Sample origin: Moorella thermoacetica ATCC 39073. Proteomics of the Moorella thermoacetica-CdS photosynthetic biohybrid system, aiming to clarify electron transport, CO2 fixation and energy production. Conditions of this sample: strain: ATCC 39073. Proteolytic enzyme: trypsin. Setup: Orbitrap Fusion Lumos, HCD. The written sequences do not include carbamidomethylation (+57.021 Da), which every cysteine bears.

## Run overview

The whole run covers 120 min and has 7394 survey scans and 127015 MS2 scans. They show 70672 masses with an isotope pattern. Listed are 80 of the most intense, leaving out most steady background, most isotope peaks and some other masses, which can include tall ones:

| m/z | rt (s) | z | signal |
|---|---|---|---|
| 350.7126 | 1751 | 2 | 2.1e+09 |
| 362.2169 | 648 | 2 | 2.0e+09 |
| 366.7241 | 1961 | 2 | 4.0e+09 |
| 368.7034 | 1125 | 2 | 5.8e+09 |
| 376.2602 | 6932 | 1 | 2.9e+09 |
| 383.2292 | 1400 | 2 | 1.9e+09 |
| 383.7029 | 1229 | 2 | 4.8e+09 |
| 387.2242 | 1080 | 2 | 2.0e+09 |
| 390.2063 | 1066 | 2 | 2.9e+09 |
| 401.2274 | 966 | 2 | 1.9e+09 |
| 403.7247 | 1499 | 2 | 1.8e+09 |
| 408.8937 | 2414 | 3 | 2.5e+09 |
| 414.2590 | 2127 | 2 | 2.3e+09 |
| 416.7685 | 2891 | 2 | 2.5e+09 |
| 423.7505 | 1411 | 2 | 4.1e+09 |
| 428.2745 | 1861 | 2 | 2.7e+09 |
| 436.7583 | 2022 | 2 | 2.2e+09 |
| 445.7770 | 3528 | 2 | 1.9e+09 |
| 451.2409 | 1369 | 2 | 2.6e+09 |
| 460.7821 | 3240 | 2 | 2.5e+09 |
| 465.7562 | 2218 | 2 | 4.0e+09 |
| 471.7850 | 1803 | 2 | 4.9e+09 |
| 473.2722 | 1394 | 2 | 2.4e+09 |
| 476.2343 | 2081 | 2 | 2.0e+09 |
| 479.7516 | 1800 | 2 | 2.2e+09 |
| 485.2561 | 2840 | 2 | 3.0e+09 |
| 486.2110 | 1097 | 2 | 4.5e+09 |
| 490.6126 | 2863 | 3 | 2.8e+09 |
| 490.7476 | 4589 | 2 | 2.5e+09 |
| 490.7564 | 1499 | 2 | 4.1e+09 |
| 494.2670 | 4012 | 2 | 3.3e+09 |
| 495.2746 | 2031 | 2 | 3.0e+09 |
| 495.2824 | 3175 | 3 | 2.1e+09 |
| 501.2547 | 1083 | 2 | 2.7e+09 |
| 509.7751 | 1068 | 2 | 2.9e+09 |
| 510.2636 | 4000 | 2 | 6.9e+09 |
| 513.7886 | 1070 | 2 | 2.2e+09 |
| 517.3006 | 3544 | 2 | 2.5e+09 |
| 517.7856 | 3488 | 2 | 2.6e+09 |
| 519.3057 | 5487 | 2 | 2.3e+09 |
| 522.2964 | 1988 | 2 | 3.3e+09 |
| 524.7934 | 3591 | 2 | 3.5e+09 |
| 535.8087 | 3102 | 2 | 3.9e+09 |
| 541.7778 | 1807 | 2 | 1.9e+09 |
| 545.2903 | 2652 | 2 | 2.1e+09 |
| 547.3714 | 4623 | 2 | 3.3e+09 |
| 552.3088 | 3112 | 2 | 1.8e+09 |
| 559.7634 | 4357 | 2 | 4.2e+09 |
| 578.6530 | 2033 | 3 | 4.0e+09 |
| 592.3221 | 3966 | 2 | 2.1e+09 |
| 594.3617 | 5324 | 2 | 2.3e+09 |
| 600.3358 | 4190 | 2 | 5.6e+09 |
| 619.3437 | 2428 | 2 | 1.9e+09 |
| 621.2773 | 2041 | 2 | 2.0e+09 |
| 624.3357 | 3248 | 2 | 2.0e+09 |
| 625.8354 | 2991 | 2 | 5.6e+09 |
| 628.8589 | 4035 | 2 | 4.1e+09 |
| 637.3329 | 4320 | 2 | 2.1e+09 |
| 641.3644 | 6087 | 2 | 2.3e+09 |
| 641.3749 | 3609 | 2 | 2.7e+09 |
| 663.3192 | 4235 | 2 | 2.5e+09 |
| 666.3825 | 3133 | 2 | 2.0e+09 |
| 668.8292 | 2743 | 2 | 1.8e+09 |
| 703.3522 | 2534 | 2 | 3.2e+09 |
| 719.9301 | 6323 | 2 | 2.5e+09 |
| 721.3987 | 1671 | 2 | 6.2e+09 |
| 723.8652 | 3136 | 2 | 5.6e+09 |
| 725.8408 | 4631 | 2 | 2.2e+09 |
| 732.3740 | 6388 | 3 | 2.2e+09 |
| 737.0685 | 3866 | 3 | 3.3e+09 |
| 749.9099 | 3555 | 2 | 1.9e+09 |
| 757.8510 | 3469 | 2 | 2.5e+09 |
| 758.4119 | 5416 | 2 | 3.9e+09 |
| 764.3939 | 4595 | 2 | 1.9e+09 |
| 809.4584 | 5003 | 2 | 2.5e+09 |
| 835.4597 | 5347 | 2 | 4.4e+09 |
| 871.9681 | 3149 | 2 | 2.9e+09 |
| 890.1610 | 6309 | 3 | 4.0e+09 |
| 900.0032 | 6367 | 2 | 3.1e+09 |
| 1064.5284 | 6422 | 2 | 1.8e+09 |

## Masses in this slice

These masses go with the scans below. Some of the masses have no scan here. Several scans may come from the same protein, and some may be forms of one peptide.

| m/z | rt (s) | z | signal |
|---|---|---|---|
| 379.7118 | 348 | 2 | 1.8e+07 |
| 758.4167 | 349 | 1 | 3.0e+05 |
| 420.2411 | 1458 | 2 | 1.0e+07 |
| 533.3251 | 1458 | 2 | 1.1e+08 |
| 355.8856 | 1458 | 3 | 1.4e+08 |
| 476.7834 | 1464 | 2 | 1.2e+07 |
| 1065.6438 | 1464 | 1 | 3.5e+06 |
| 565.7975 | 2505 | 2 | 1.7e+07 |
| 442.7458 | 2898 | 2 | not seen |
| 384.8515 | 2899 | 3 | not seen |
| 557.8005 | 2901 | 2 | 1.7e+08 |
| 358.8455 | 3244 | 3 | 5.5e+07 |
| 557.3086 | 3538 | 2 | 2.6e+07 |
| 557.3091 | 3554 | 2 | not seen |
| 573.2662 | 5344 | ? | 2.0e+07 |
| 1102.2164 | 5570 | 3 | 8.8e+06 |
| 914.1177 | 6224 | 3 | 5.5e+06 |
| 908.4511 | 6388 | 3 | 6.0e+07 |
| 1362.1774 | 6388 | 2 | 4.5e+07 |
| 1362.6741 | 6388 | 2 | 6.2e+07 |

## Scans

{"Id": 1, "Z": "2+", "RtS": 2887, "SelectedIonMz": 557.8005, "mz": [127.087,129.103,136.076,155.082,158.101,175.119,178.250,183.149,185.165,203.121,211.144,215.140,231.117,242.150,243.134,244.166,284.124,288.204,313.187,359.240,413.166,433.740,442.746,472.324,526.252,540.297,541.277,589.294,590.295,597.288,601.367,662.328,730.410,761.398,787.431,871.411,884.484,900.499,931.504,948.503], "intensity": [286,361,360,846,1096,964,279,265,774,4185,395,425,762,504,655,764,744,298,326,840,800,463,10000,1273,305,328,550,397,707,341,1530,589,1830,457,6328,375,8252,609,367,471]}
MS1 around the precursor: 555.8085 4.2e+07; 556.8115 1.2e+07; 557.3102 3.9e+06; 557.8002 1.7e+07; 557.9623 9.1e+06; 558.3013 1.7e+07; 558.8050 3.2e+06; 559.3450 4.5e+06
Peak identities:
- 175.119: y1 +R
- 288.204: y2 +I
- 359.240: y3 +A
- 472.324: y4 +I
- 601.367: y5 +E
- 730.410: y6 +E
- 787.431: y7 +G
- 884.484: y8 +P
- 442.746: y8²⁺
- 231.117: b2 +MV
- 433.740: y8-H2O²⁺
- 203.121: a2
- 127.087: int. PG-CO
- 155.082: int. PG
- 215.140: int. EI-CO
- 243.134: int. EI
- 284.124: int. PGE
- 413.166: int. PGEE
- 526.252: int. PGEEI
- 597.288: int. PGEEIA
Likeliest peptide: MVPGEEIAIR
Confidence: firm, 99%
Likely interfering peptide: LAGLVMGTTPR, charge 2, m/z 558.32; its peaks: b3 242.150, y6 662.328, y7 761.398, y9 931.504

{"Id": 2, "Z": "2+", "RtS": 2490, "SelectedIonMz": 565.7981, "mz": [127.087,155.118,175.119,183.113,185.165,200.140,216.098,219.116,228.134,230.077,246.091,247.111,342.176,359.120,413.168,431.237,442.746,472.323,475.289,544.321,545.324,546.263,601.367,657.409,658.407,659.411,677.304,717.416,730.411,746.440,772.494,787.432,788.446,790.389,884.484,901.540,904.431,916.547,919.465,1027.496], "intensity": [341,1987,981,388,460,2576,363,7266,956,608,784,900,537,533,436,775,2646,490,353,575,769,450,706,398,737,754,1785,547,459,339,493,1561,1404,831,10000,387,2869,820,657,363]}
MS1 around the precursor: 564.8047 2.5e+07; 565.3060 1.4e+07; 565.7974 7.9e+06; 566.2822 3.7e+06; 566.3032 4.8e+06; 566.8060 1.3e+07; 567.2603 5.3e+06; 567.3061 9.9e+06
Against scan 1, the neutral mass is about 16.00 Da heavier. The peaks in common include that scan's y1, y4, y5, y6, y7, y8 and y8²⁺. Moved by the same mass: scan 1's b2 to 247.111.
Peak identities:
- 175.119: y1 +R
- 472.323: y4 +IAI
- 601.367: y5 +E
- 730.411: y6 +E
- 787.432: y7 +G
- 884.484: y8 +P
- 442.746: y8²⁺
- 247.111: b2 +M[+15.9949]V
- 183.113: b2-CH4SO
- 219.116: a2
- 413.168: int. PGEE
Likeliest peptide: M[+15.9949]VPGEEIAIR
Confidence: firm, 99%
Likely interfering peptide: NINIMDAQGR, charge 2, m/z 566.28; its peaks: b2 228.134, b3 342.176, y4 431.237, y5 546.263, y6 677.304, y7 790.389, y8 904.431

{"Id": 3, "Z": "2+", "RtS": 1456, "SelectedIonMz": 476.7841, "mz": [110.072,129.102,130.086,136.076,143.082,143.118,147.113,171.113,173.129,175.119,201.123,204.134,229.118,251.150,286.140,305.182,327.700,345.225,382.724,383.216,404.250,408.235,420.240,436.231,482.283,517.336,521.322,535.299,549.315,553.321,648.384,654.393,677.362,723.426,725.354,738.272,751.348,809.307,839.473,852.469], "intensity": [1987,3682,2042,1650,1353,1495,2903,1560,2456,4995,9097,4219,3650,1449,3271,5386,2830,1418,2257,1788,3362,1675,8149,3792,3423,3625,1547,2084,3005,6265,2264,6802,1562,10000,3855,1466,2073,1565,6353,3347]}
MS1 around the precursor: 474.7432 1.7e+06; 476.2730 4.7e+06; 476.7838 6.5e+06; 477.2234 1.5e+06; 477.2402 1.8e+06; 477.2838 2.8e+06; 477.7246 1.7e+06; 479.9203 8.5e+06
Peak identities:
- 147.113: y1 +K
- 204.134: y2 +G
- 305.182: y3 +T
- 404.250: y4 +V
- 517.336: y5 +L
- 654.393: y6 +H
- 327.700: y6²⁺
- 839.473: y8 +GQ
- 420.240: y8²⁺
- 171.113: b2 +IG
- 436.231: b4 +QH
- 549.315: b5 +L
- 648.384: b6 +V
- 129.102: y1-H2O
- 130.086: y1-NH3
- 382.724: y7-H2O²⁺
- 383.216: y7-NH3²⁺
- 143.118: a2
- 408.235: a4
- 521.322: a5
- 173.129: int. VT-CO
- 201.123: int. VT
- 251.150: int. HL
- 110.072: Imm-H
Likeliest peptide: IGQHLVTGK
Confidence: firm, 99%

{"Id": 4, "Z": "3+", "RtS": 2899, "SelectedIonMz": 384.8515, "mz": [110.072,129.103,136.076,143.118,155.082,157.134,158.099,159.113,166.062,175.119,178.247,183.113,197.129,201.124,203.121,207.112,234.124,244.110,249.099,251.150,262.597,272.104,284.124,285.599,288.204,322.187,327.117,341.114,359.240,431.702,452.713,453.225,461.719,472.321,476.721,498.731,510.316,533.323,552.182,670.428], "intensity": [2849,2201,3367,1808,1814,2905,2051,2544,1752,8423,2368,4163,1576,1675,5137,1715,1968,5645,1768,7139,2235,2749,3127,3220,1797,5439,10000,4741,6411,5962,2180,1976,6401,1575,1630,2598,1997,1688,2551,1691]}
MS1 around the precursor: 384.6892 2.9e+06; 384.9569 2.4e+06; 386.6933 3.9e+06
Relative to scan 1, the neutral mass is about 37.95 Da heavier. Recurring here: scan 1's y1, y2, y3 and y4. Moved by the same mass, divided by the ion's charge: that scan's y8²⁺ to 461.719.
Peak identities:
- 175.119: y1 +R
- 288.204: y2 +I
- 359.240: y3 +A
- 472.321: y4 +I
- 461.719: y8²⁺
- 552.182: b5
- 452.713: y8-H2O²⁺
- 203.121: a2
Likeliest peptide: MVPGEEIAIR plus a calcium ion in place of two protons (+37.947 Da), site not determined
Confidence: good, 90%

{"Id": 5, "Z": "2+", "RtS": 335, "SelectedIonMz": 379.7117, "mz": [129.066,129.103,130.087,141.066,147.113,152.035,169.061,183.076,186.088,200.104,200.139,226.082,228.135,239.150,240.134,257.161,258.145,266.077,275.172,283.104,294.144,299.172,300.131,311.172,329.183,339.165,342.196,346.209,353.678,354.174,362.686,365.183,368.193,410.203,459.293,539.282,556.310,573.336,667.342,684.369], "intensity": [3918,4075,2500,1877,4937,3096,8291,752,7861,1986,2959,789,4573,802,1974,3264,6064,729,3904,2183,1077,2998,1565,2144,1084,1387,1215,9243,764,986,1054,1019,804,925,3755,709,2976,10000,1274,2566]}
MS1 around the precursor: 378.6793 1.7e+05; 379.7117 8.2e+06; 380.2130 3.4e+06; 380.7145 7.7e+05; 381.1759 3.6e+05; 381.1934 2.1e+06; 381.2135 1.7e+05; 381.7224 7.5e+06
Peak identities:
- 147.113: y1 +K
- 275.172: y2 +Q
- 346.209: y3 +A
- 459.293: y4 +L
- 573.336: y5 +N
- 186.088: b2 +GQ
- 300.131: b3 +N
- 129.103: y1-H2O
- 130.087: y1-NH3
- 257.161: y2-H2O
- 258.145: y2-NH3
- 329.183: y3-NH3
- 556.310: y5-NH3
- 684.369: y6-NH3
- 169.061: b2-NH3
- 283.104: b3-NH3
- 200.104: int. AQ
- 200.139: int. NL-CO
- 228.135: int. NL
- 299.172: int. NLA
Likeliest peptide: GQNLAQK
Confidence: firm, 99%

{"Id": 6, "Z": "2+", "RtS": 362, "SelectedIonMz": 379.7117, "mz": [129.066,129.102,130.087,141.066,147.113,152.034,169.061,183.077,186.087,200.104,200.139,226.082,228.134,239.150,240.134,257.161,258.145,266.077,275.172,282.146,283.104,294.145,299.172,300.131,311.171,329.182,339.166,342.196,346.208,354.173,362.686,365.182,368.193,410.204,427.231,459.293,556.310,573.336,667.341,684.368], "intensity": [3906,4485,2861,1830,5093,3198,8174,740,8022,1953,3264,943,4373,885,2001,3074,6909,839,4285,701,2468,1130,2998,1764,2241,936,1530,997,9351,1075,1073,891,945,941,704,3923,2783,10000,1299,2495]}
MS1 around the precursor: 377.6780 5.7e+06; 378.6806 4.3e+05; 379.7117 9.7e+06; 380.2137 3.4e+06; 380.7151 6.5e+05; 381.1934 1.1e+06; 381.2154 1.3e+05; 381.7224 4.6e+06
Same precursor as scan 5 and at about the same time. The peaks in common include that scan's b2, b3, y1, y2, y3, y4 and y5.
Peak identities:
- 147.113: y1 +K
- 275.172: y2 +Q
- 346.208: y3 +A
- 459.293: y4 +L
- 573.336: y5 +N
- 186.087: b2 +GQ
- 300.131: b3 +N
- 129.102: y1-H2O
- 130.087: y1-NH3
- 257.161: y2-H2O
- 258.145: y2-NH3
- 329.182: y3-NH3
- 556.310: y5-NH3
- 684.368: y6-NH3
- 169.061: b2-NH3
- 283.104: b3-NH3
- 200.104: int. AQ
- 200.139: int. NL-CO
- 228.134: int. NL
- 299.172: int. NLA
- 427.231: int. QNLA
Likeliest peptide: GQNLAQK
Confidence: firm, 99%

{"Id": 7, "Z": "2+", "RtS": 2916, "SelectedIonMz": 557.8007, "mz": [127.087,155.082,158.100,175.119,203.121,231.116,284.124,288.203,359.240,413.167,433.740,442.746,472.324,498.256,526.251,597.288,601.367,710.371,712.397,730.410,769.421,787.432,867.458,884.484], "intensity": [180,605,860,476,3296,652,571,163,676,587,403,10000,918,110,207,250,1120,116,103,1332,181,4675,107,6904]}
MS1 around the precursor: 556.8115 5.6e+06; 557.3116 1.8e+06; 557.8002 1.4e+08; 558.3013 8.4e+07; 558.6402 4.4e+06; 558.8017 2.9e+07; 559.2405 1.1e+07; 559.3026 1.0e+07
The same precursor as scan 1 and at about the same time. Recurring here: scan 1's y2, y3, y4, y5, y6, y7, y8 and y8²⁺.
Peak identities:
- 175.119: y1 +R
- 288.203: y2 +I
- 359.240: y3 +A
- 472.324: y4 +I
- 601.367: y5 +E
- 730.410: y6 +E
- 787.432: y7 +G
- 884.484: y8 +P
- 442.746: y8²⁺
- 231.116: b2 +MV
- 712.397: y6-H2O
- 769.421: y7-H2O
- 867.458: y8-NH3
- 433.740: y8-H2O²⁺
- 203.121: a2
- 127.087: int. PG-CO
- 155.082: int. PG
- 284.124: int. PGE
- 413.167: int. PGEE
- 526.251: int. PGEEI
- 597.288: int. PGEEIA
Likeliest peptide: MVPGEEIAIR
Confidence: firm, 99%

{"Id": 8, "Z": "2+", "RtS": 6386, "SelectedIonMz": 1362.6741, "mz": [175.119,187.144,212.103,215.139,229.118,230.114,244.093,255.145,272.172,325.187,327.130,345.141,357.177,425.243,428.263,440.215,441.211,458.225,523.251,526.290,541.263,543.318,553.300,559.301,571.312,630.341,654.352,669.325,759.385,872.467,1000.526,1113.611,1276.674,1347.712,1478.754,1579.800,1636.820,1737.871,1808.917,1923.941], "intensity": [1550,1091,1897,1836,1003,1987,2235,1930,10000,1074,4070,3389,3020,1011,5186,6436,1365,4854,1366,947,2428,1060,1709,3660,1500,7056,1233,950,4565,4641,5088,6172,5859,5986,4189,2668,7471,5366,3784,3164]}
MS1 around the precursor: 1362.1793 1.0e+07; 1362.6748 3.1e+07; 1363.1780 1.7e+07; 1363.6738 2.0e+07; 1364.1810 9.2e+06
Peak identities:
- 175.119: y1 +R
- 272.172: y2 +P
- 428.263: y4 +GV
- 559.301: y5 +M
- 630.341: y6 +A
- 759.385: y7 +E
- 872.467: y8 +L
- 1000.526: y9 +Q
- 1113.611: y10 +L
- 1276.674: y11 +Y
- 1347.712: y12 +A
- 1478.754: y13 +M
- 1579.800: y14 +T
- 1636.820: y15 +G
- 1737.871: y16 +T
- 1808.917: y17 +A
- 1923.941: y18 +D
- 229.118: b2 +ID
- 357.177: b3 +Q
- 458.225: b4 +T
- 571.312: b5 +L
- 255.145: y2-NH3
- 440.215: b4-H2O
- 553.300: b5-H2O
- 654.352: b6-H2O
- 543.318: a5
- 187.144: int. TL-CO
- 212.103: int. QT-H2O
- 215.139: int. TL
- 230.114: int. QT
- 244.093: int. DQ
- 327.130: int. DQT-H2O
- 345.141: int. DQT
Likeliest peptide: IDQTLTQDATGTMAYLQLEAMGVPR at M+1
Confidence: firm, 98%

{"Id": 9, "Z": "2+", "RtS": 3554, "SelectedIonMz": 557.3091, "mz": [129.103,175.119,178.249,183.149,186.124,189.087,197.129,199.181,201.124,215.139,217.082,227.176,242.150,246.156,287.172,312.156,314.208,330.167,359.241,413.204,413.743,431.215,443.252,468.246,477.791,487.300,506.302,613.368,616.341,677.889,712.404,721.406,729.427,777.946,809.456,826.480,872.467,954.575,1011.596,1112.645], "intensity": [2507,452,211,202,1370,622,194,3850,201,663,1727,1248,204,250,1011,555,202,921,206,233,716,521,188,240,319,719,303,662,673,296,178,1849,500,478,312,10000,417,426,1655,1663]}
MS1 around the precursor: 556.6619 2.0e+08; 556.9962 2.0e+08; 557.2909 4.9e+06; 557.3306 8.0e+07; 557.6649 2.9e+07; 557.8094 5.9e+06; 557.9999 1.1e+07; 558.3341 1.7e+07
Peak identities: none made
Likeliest peptide: unknown

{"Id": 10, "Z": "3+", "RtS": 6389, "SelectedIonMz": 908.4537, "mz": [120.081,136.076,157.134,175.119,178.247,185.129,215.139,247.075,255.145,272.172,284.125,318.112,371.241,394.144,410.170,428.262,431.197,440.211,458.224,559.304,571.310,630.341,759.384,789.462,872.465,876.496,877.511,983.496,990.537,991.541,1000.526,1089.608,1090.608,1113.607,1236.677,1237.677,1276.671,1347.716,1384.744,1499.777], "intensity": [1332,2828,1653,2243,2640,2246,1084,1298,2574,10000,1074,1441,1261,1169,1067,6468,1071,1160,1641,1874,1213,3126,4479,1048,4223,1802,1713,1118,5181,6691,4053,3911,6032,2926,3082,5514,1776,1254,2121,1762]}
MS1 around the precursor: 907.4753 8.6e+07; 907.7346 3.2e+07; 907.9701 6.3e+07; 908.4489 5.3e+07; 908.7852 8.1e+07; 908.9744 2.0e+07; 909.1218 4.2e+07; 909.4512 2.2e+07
Peak identities:
- 175.119: y1 +R
- 272.172: y2 +P
- 371.241: y3 +V
- 428.262: y4 +G
- 559.304: y5 +M
- 630.341: y6 +A
- 759.384: y7 +E
- 872.465: y8 +L
- 1000.526: y9 +Q
- 1113.607: y10 +L
- 1276.671: y11 +Y
- 1347.716: y12 +A
- 458.224: b4
- 571.310: b5 +L
- 255.145: y2-NH3
- 983.496: y9-NH3
- 440.211: b4-H2O
- 215.139: int. TL
- 136.076: Imm-Y
Likeliest peptide: IDQTLTQDATGTMAYLQLEAMGVPR
Confidence: firm, 99%

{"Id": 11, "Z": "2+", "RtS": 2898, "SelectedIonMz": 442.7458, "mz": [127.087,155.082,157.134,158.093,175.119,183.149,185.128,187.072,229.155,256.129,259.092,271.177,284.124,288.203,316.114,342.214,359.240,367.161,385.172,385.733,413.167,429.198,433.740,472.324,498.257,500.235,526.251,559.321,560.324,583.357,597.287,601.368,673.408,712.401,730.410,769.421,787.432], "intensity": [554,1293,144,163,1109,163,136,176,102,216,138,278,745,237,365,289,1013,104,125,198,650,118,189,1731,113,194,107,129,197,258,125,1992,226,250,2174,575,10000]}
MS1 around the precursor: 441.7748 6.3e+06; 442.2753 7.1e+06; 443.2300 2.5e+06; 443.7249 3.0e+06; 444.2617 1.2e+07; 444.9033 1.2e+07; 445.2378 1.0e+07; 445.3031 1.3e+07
Compared with scan 1, this peptide measures about 230.11 Da lighter. Shared peaks include scan 1's y1, y2, y3, y4, y5, y6 and y7.
Peak identities:
- 175.119: y1 +R
- 288.203: y2 +I
- 359.240: y3 +A
- 472.324: y4 +I
- 601.368: y5 +E
- 730.410: y6 +E
- 787.432: y7 +G
- 155.082: b2 +PG
- 284.124: b3 +E
- 413.167: b4 +E
- 526.251: b5 +I
- 597.287: b6 +A
- 158.093: y1-NH3
- 271.177: y2-NH3
- 342.214: y3-NH3
- 583.357: y5-H2O
- 712.401: y6-H2O
- 769.421: y7-H2O
- 127.087: a2
- 256.129: a3
- 385.172: a4
- 498.257: a5
- 433.740: precursor-H2O²⁺
- 157.134: int. IA-CO
- 185.128: int. IA
- 187.072: int. GE
- 259.092: int. EE
- 316.114: int. GEE
- 429.198: int. GEEI
Likeliest peptide: PGEEIAIR
Confidence: firm, 99%

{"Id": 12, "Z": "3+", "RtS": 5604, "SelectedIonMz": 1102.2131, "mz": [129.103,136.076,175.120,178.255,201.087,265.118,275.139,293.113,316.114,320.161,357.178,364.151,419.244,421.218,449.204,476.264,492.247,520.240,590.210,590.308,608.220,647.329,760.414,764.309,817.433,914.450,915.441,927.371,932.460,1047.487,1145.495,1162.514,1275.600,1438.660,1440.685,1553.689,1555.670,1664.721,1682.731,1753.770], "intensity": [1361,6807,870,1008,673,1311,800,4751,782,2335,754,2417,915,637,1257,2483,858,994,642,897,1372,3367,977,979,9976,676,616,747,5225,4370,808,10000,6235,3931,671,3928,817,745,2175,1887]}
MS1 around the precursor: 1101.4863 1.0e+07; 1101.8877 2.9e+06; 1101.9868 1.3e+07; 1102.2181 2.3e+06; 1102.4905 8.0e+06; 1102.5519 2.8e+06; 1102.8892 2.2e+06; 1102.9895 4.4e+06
Peak identities: none made
Likeliest peptide: unidentified

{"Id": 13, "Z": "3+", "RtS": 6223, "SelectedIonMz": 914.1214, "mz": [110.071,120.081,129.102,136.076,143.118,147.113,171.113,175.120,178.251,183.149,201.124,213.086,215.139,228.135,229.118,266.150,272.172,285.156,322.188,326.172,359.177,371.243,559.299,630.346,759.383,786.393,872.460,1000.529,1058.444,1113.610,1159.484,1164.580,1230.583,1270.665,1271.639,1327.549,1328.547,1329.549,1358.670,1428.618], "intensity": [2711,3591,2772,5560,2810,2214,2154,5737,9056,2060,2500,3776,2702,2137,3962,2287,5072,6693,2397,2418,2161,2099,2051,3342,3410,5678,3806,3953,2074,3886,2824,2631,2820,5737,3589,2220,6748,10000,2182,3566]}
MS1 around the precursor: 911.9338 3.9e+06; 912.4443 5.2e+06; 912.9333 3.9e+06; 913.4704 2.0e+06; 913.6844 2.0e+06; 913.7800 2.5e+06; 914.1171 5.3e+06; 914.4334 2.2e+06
Peak identities:
- 175.120: y1 +R
- 272.172: y2 +P
- 371.243: y3 +V
- 559.299: y5 +MG
- 630.346: y6 +A
- 759.383: y7 +E
- 872.460: y8 +L
- 1000.529: y9 +Q
- 1113.610: y10 +L
- 229.118: b2 +ID
- 201.124: a2
- 359.177: int. AMGV
- 136.076: Imm-Y
Likeliest peptide: IDQTLTQDATGTM[+15.9949]AYLQLEAMGVPR at M+1
Confidence: good, 90%

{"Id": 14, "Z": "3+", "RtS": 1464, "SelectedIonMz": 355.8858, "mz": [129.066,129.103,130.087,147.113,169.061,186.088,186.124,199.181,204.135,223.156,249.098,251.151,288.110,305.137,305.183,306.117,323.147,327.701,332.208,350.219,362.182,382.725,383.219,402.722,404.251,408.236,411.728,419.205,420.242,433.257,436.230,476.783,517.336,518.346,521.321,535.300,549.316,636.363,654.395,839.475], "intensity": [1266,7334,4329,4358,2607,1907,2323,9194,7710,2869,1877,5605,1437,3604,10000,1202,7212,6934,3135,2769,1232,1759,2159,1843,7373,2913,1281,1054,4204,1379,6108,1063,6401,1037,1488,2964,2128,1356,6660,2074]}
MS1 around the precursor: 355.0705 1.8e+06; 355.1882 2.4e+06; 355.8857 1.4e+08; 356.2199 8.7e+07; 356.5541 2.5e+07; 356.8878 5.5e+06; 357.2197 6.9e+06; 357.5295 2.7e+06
Against scan 3, this peptide measures about 113.08 Da heavier. Recurring here: that scan's y2, y3, y4, y5, y6, y6²⁺, y8 and y8²⁺. Moved by the same mass: scan 3's b4 to 549.316 (b5 here).
Peak identities:
- 147.113: y1 +K
- 204.135: y2 +G
- 305.183: y3 +T
- 404.251: y4 +V
- 517.336: y5 +L
- 654.395: y6 +H
- 327.701: y6²⁺
- 839.475: y8 +GQ
- 420.242: y8²⁺
- 476.783: y9²⁺ +I
- 549.316: b5
- 129.103: y1-H2O
- 130.087: y1-NH3
- 186.124: y2-H2O
- 382.725: y7-H2O²⁺
- 383.219: y7-NH3²⁺
- 411.728: y8-NH3²⁺
- 199.181: a2
- 521.321: a5
- 186.088: int. GQ
- 223.156: int. HL-CO
- 251.151: int. HL
- 323.147: int. GQH
- 350.219: int. HLV
- 436.230: int. IGQH
Likeliest peptide: IIGQHLVTGK
Confidence: firm, 99%

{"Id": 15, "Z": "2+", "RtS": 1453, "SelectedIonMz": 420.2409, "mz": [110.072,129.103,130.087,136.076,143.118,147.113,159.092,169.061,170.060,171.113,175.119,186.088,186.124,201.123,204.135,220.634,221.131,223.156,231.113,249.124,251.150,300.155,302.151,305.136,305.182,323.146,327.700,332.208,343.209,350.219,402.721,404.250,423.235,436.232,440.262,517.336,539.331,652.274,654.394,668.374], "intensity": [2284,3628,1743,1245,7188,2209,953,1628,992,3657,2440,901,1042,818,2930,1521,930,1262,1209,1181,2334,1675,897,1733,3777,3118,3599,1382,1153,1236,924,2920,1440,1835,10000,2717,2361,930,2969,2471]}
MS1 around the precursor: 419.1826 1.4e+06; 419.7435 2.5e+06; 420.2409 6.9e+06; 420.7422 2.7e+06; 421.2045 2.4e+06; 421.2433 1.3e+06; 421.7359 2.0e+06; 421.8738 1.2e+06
Against scan 3, this peptide measures about 113.09 Da lighter. The peaks in common include that scan's y1, y2, y3, y4, y5, y6 and y6²⁺. Shifted by that mass: scan 3's b4 to 323.146 (b3 here), b5 to 436.232 (b4 here).
Peak identities:
- 147.113: y1 +K
- 204.135: y2 +G
- 305.182: y3 +T
- 404.250: y4 +V
- 517.336: y5 +L
- 654.394: y6 +H
- 327.700: y6²⁺
- 186.088: b2 +GQ
- 323.146: b3 +H
- 436.232: b4 +L
- 129.103: y1-H2O
- 130.087: y1-NH3
- 186.124: y2-H2O
- 169.061: b2-NH3
- 305.136: b3-H2O
- 350.219: int. HLV
- 110.072: Imm-H
Likeliest peptide: GQHLVTGK
Confidence: firm, 99%

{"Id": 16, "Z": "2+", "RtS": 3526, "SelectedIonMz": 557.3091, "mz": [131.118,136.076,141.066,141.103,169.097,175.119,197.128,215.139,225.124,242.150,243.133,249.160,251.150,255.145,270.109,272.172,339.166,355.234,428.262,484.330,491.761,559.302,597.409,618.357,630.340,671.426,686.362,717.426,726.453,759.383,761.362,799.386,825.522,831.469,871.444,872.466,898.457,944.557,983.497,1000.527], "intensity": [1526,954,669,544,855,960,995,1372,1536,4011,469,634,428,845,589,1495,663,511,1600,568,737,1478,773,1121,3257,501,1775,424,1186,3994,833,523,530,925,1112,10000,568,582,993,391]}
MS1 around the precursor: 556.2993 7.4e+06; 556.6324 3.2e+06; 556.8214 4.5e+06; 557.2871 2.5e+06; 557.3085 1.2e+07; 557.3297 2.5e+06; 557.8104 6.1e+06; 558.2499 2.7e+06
Against scan 10, this peptide measures about 1609.74 Da lighter. Recurring here: that scan's y1, y2, y4, y5, y6, y7, y8 and y9.
Peak identities:
- 175.119: y1 +R
- 272.172: y2 +P
- 428.262: y4 +GV
- 559.302: y5 +M
- 630.340: y6 +A
- 759.383: y7 +E
- 872.466: y8 +L
- 1000.527: y9 +Q
- 242.150: b2 +LQ
- 355.234: b3 +L
- 255.145: y2-NH3
- 983.497: y9-NH3
- 491.761: y9-H2O²⁺
- 225.124: b2-NH3
- 197.128: int. VP
- 215.139: int. LE-CO
- 243.133: int. LE
Likeliest peptide: LQLEAMGVPR
Confidence: firm, 99%

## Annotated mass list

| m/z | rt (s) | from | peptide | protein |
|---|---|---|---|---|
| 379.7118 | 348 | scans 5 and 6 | GQNLAQK | Aconitase (Q2RHA7) |
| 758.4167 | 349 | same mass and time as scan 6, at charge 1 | GQNLAQK | Aconitase (Q2RHA7) |
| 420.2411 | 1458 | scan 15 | GQHLVTGK | Aconitase (Q2RHA7) |
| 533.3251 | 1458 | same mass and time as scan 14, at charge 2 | IIGQHLVTGK | Aconitase (Q2RHA7) |
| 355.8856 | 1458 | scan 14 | IIGQHLVTGK | Aconitase (Q2RHA7) |
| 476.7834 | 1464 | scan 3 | IGQHLVTGK | Aconitase (Q2RHA7) |
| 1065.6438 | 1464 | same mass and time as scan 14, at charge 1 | IIGQHLVTGK | Aconitase (Q2RHA7) |
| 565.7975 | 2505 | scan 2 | M[+15.9949]VPGEEIAIR | Aconitase (Q2RHA7) |
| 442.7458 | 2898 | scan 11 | PGEEIAIR | Aconitase (Q2RHA7) |
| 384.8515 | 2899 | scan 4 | MVPGEEIAIR plus a calcium ion in place of two protons (+37.947 Da), site not determined | Aconitase (Q2RHA7) |
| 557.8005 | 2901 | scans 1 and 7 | MVPGEEIAIR | Aconitase (Q2RHA7) |
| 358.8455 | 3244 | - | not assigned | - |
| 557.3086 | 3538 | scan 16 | LQLEAMGVPR | Aconitase (Q2RHA7) |
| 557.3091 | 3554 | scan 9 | not assigned | - |
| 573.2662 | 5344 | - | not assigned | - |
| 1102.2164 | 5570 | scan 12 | not assigned | - |
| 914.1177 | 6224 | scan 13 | IDQTLTQDATGTM[+15.9949]AYLQLEAMGVPR at M+1 | Aconitase (Q2RHA7) |
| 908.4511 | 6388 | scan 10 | IDQTLTQDATGTMAYLQLEAMGVPR | Aconitase (Q2RHA7) |
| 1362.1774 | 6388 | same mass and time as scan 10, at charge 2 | IDQTLTQDATGTMAYLQLEAMGVPR | Aconitase (Q2RHA7) |
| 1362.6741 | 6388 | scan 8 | IDQTLTQDATGTMAYLQLEAMGVPR at M+1 | Aconitase (Q2RHA7) |

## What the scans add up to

- Scans 1, 2, 3, 4, 5, 6, 7, 8, 10, 11, 13, 14, 15 and 16: 8 peptides of Aconitase (Moth_1882, Q2RHA7). These scans cover residues 2-53 of its 641 residues.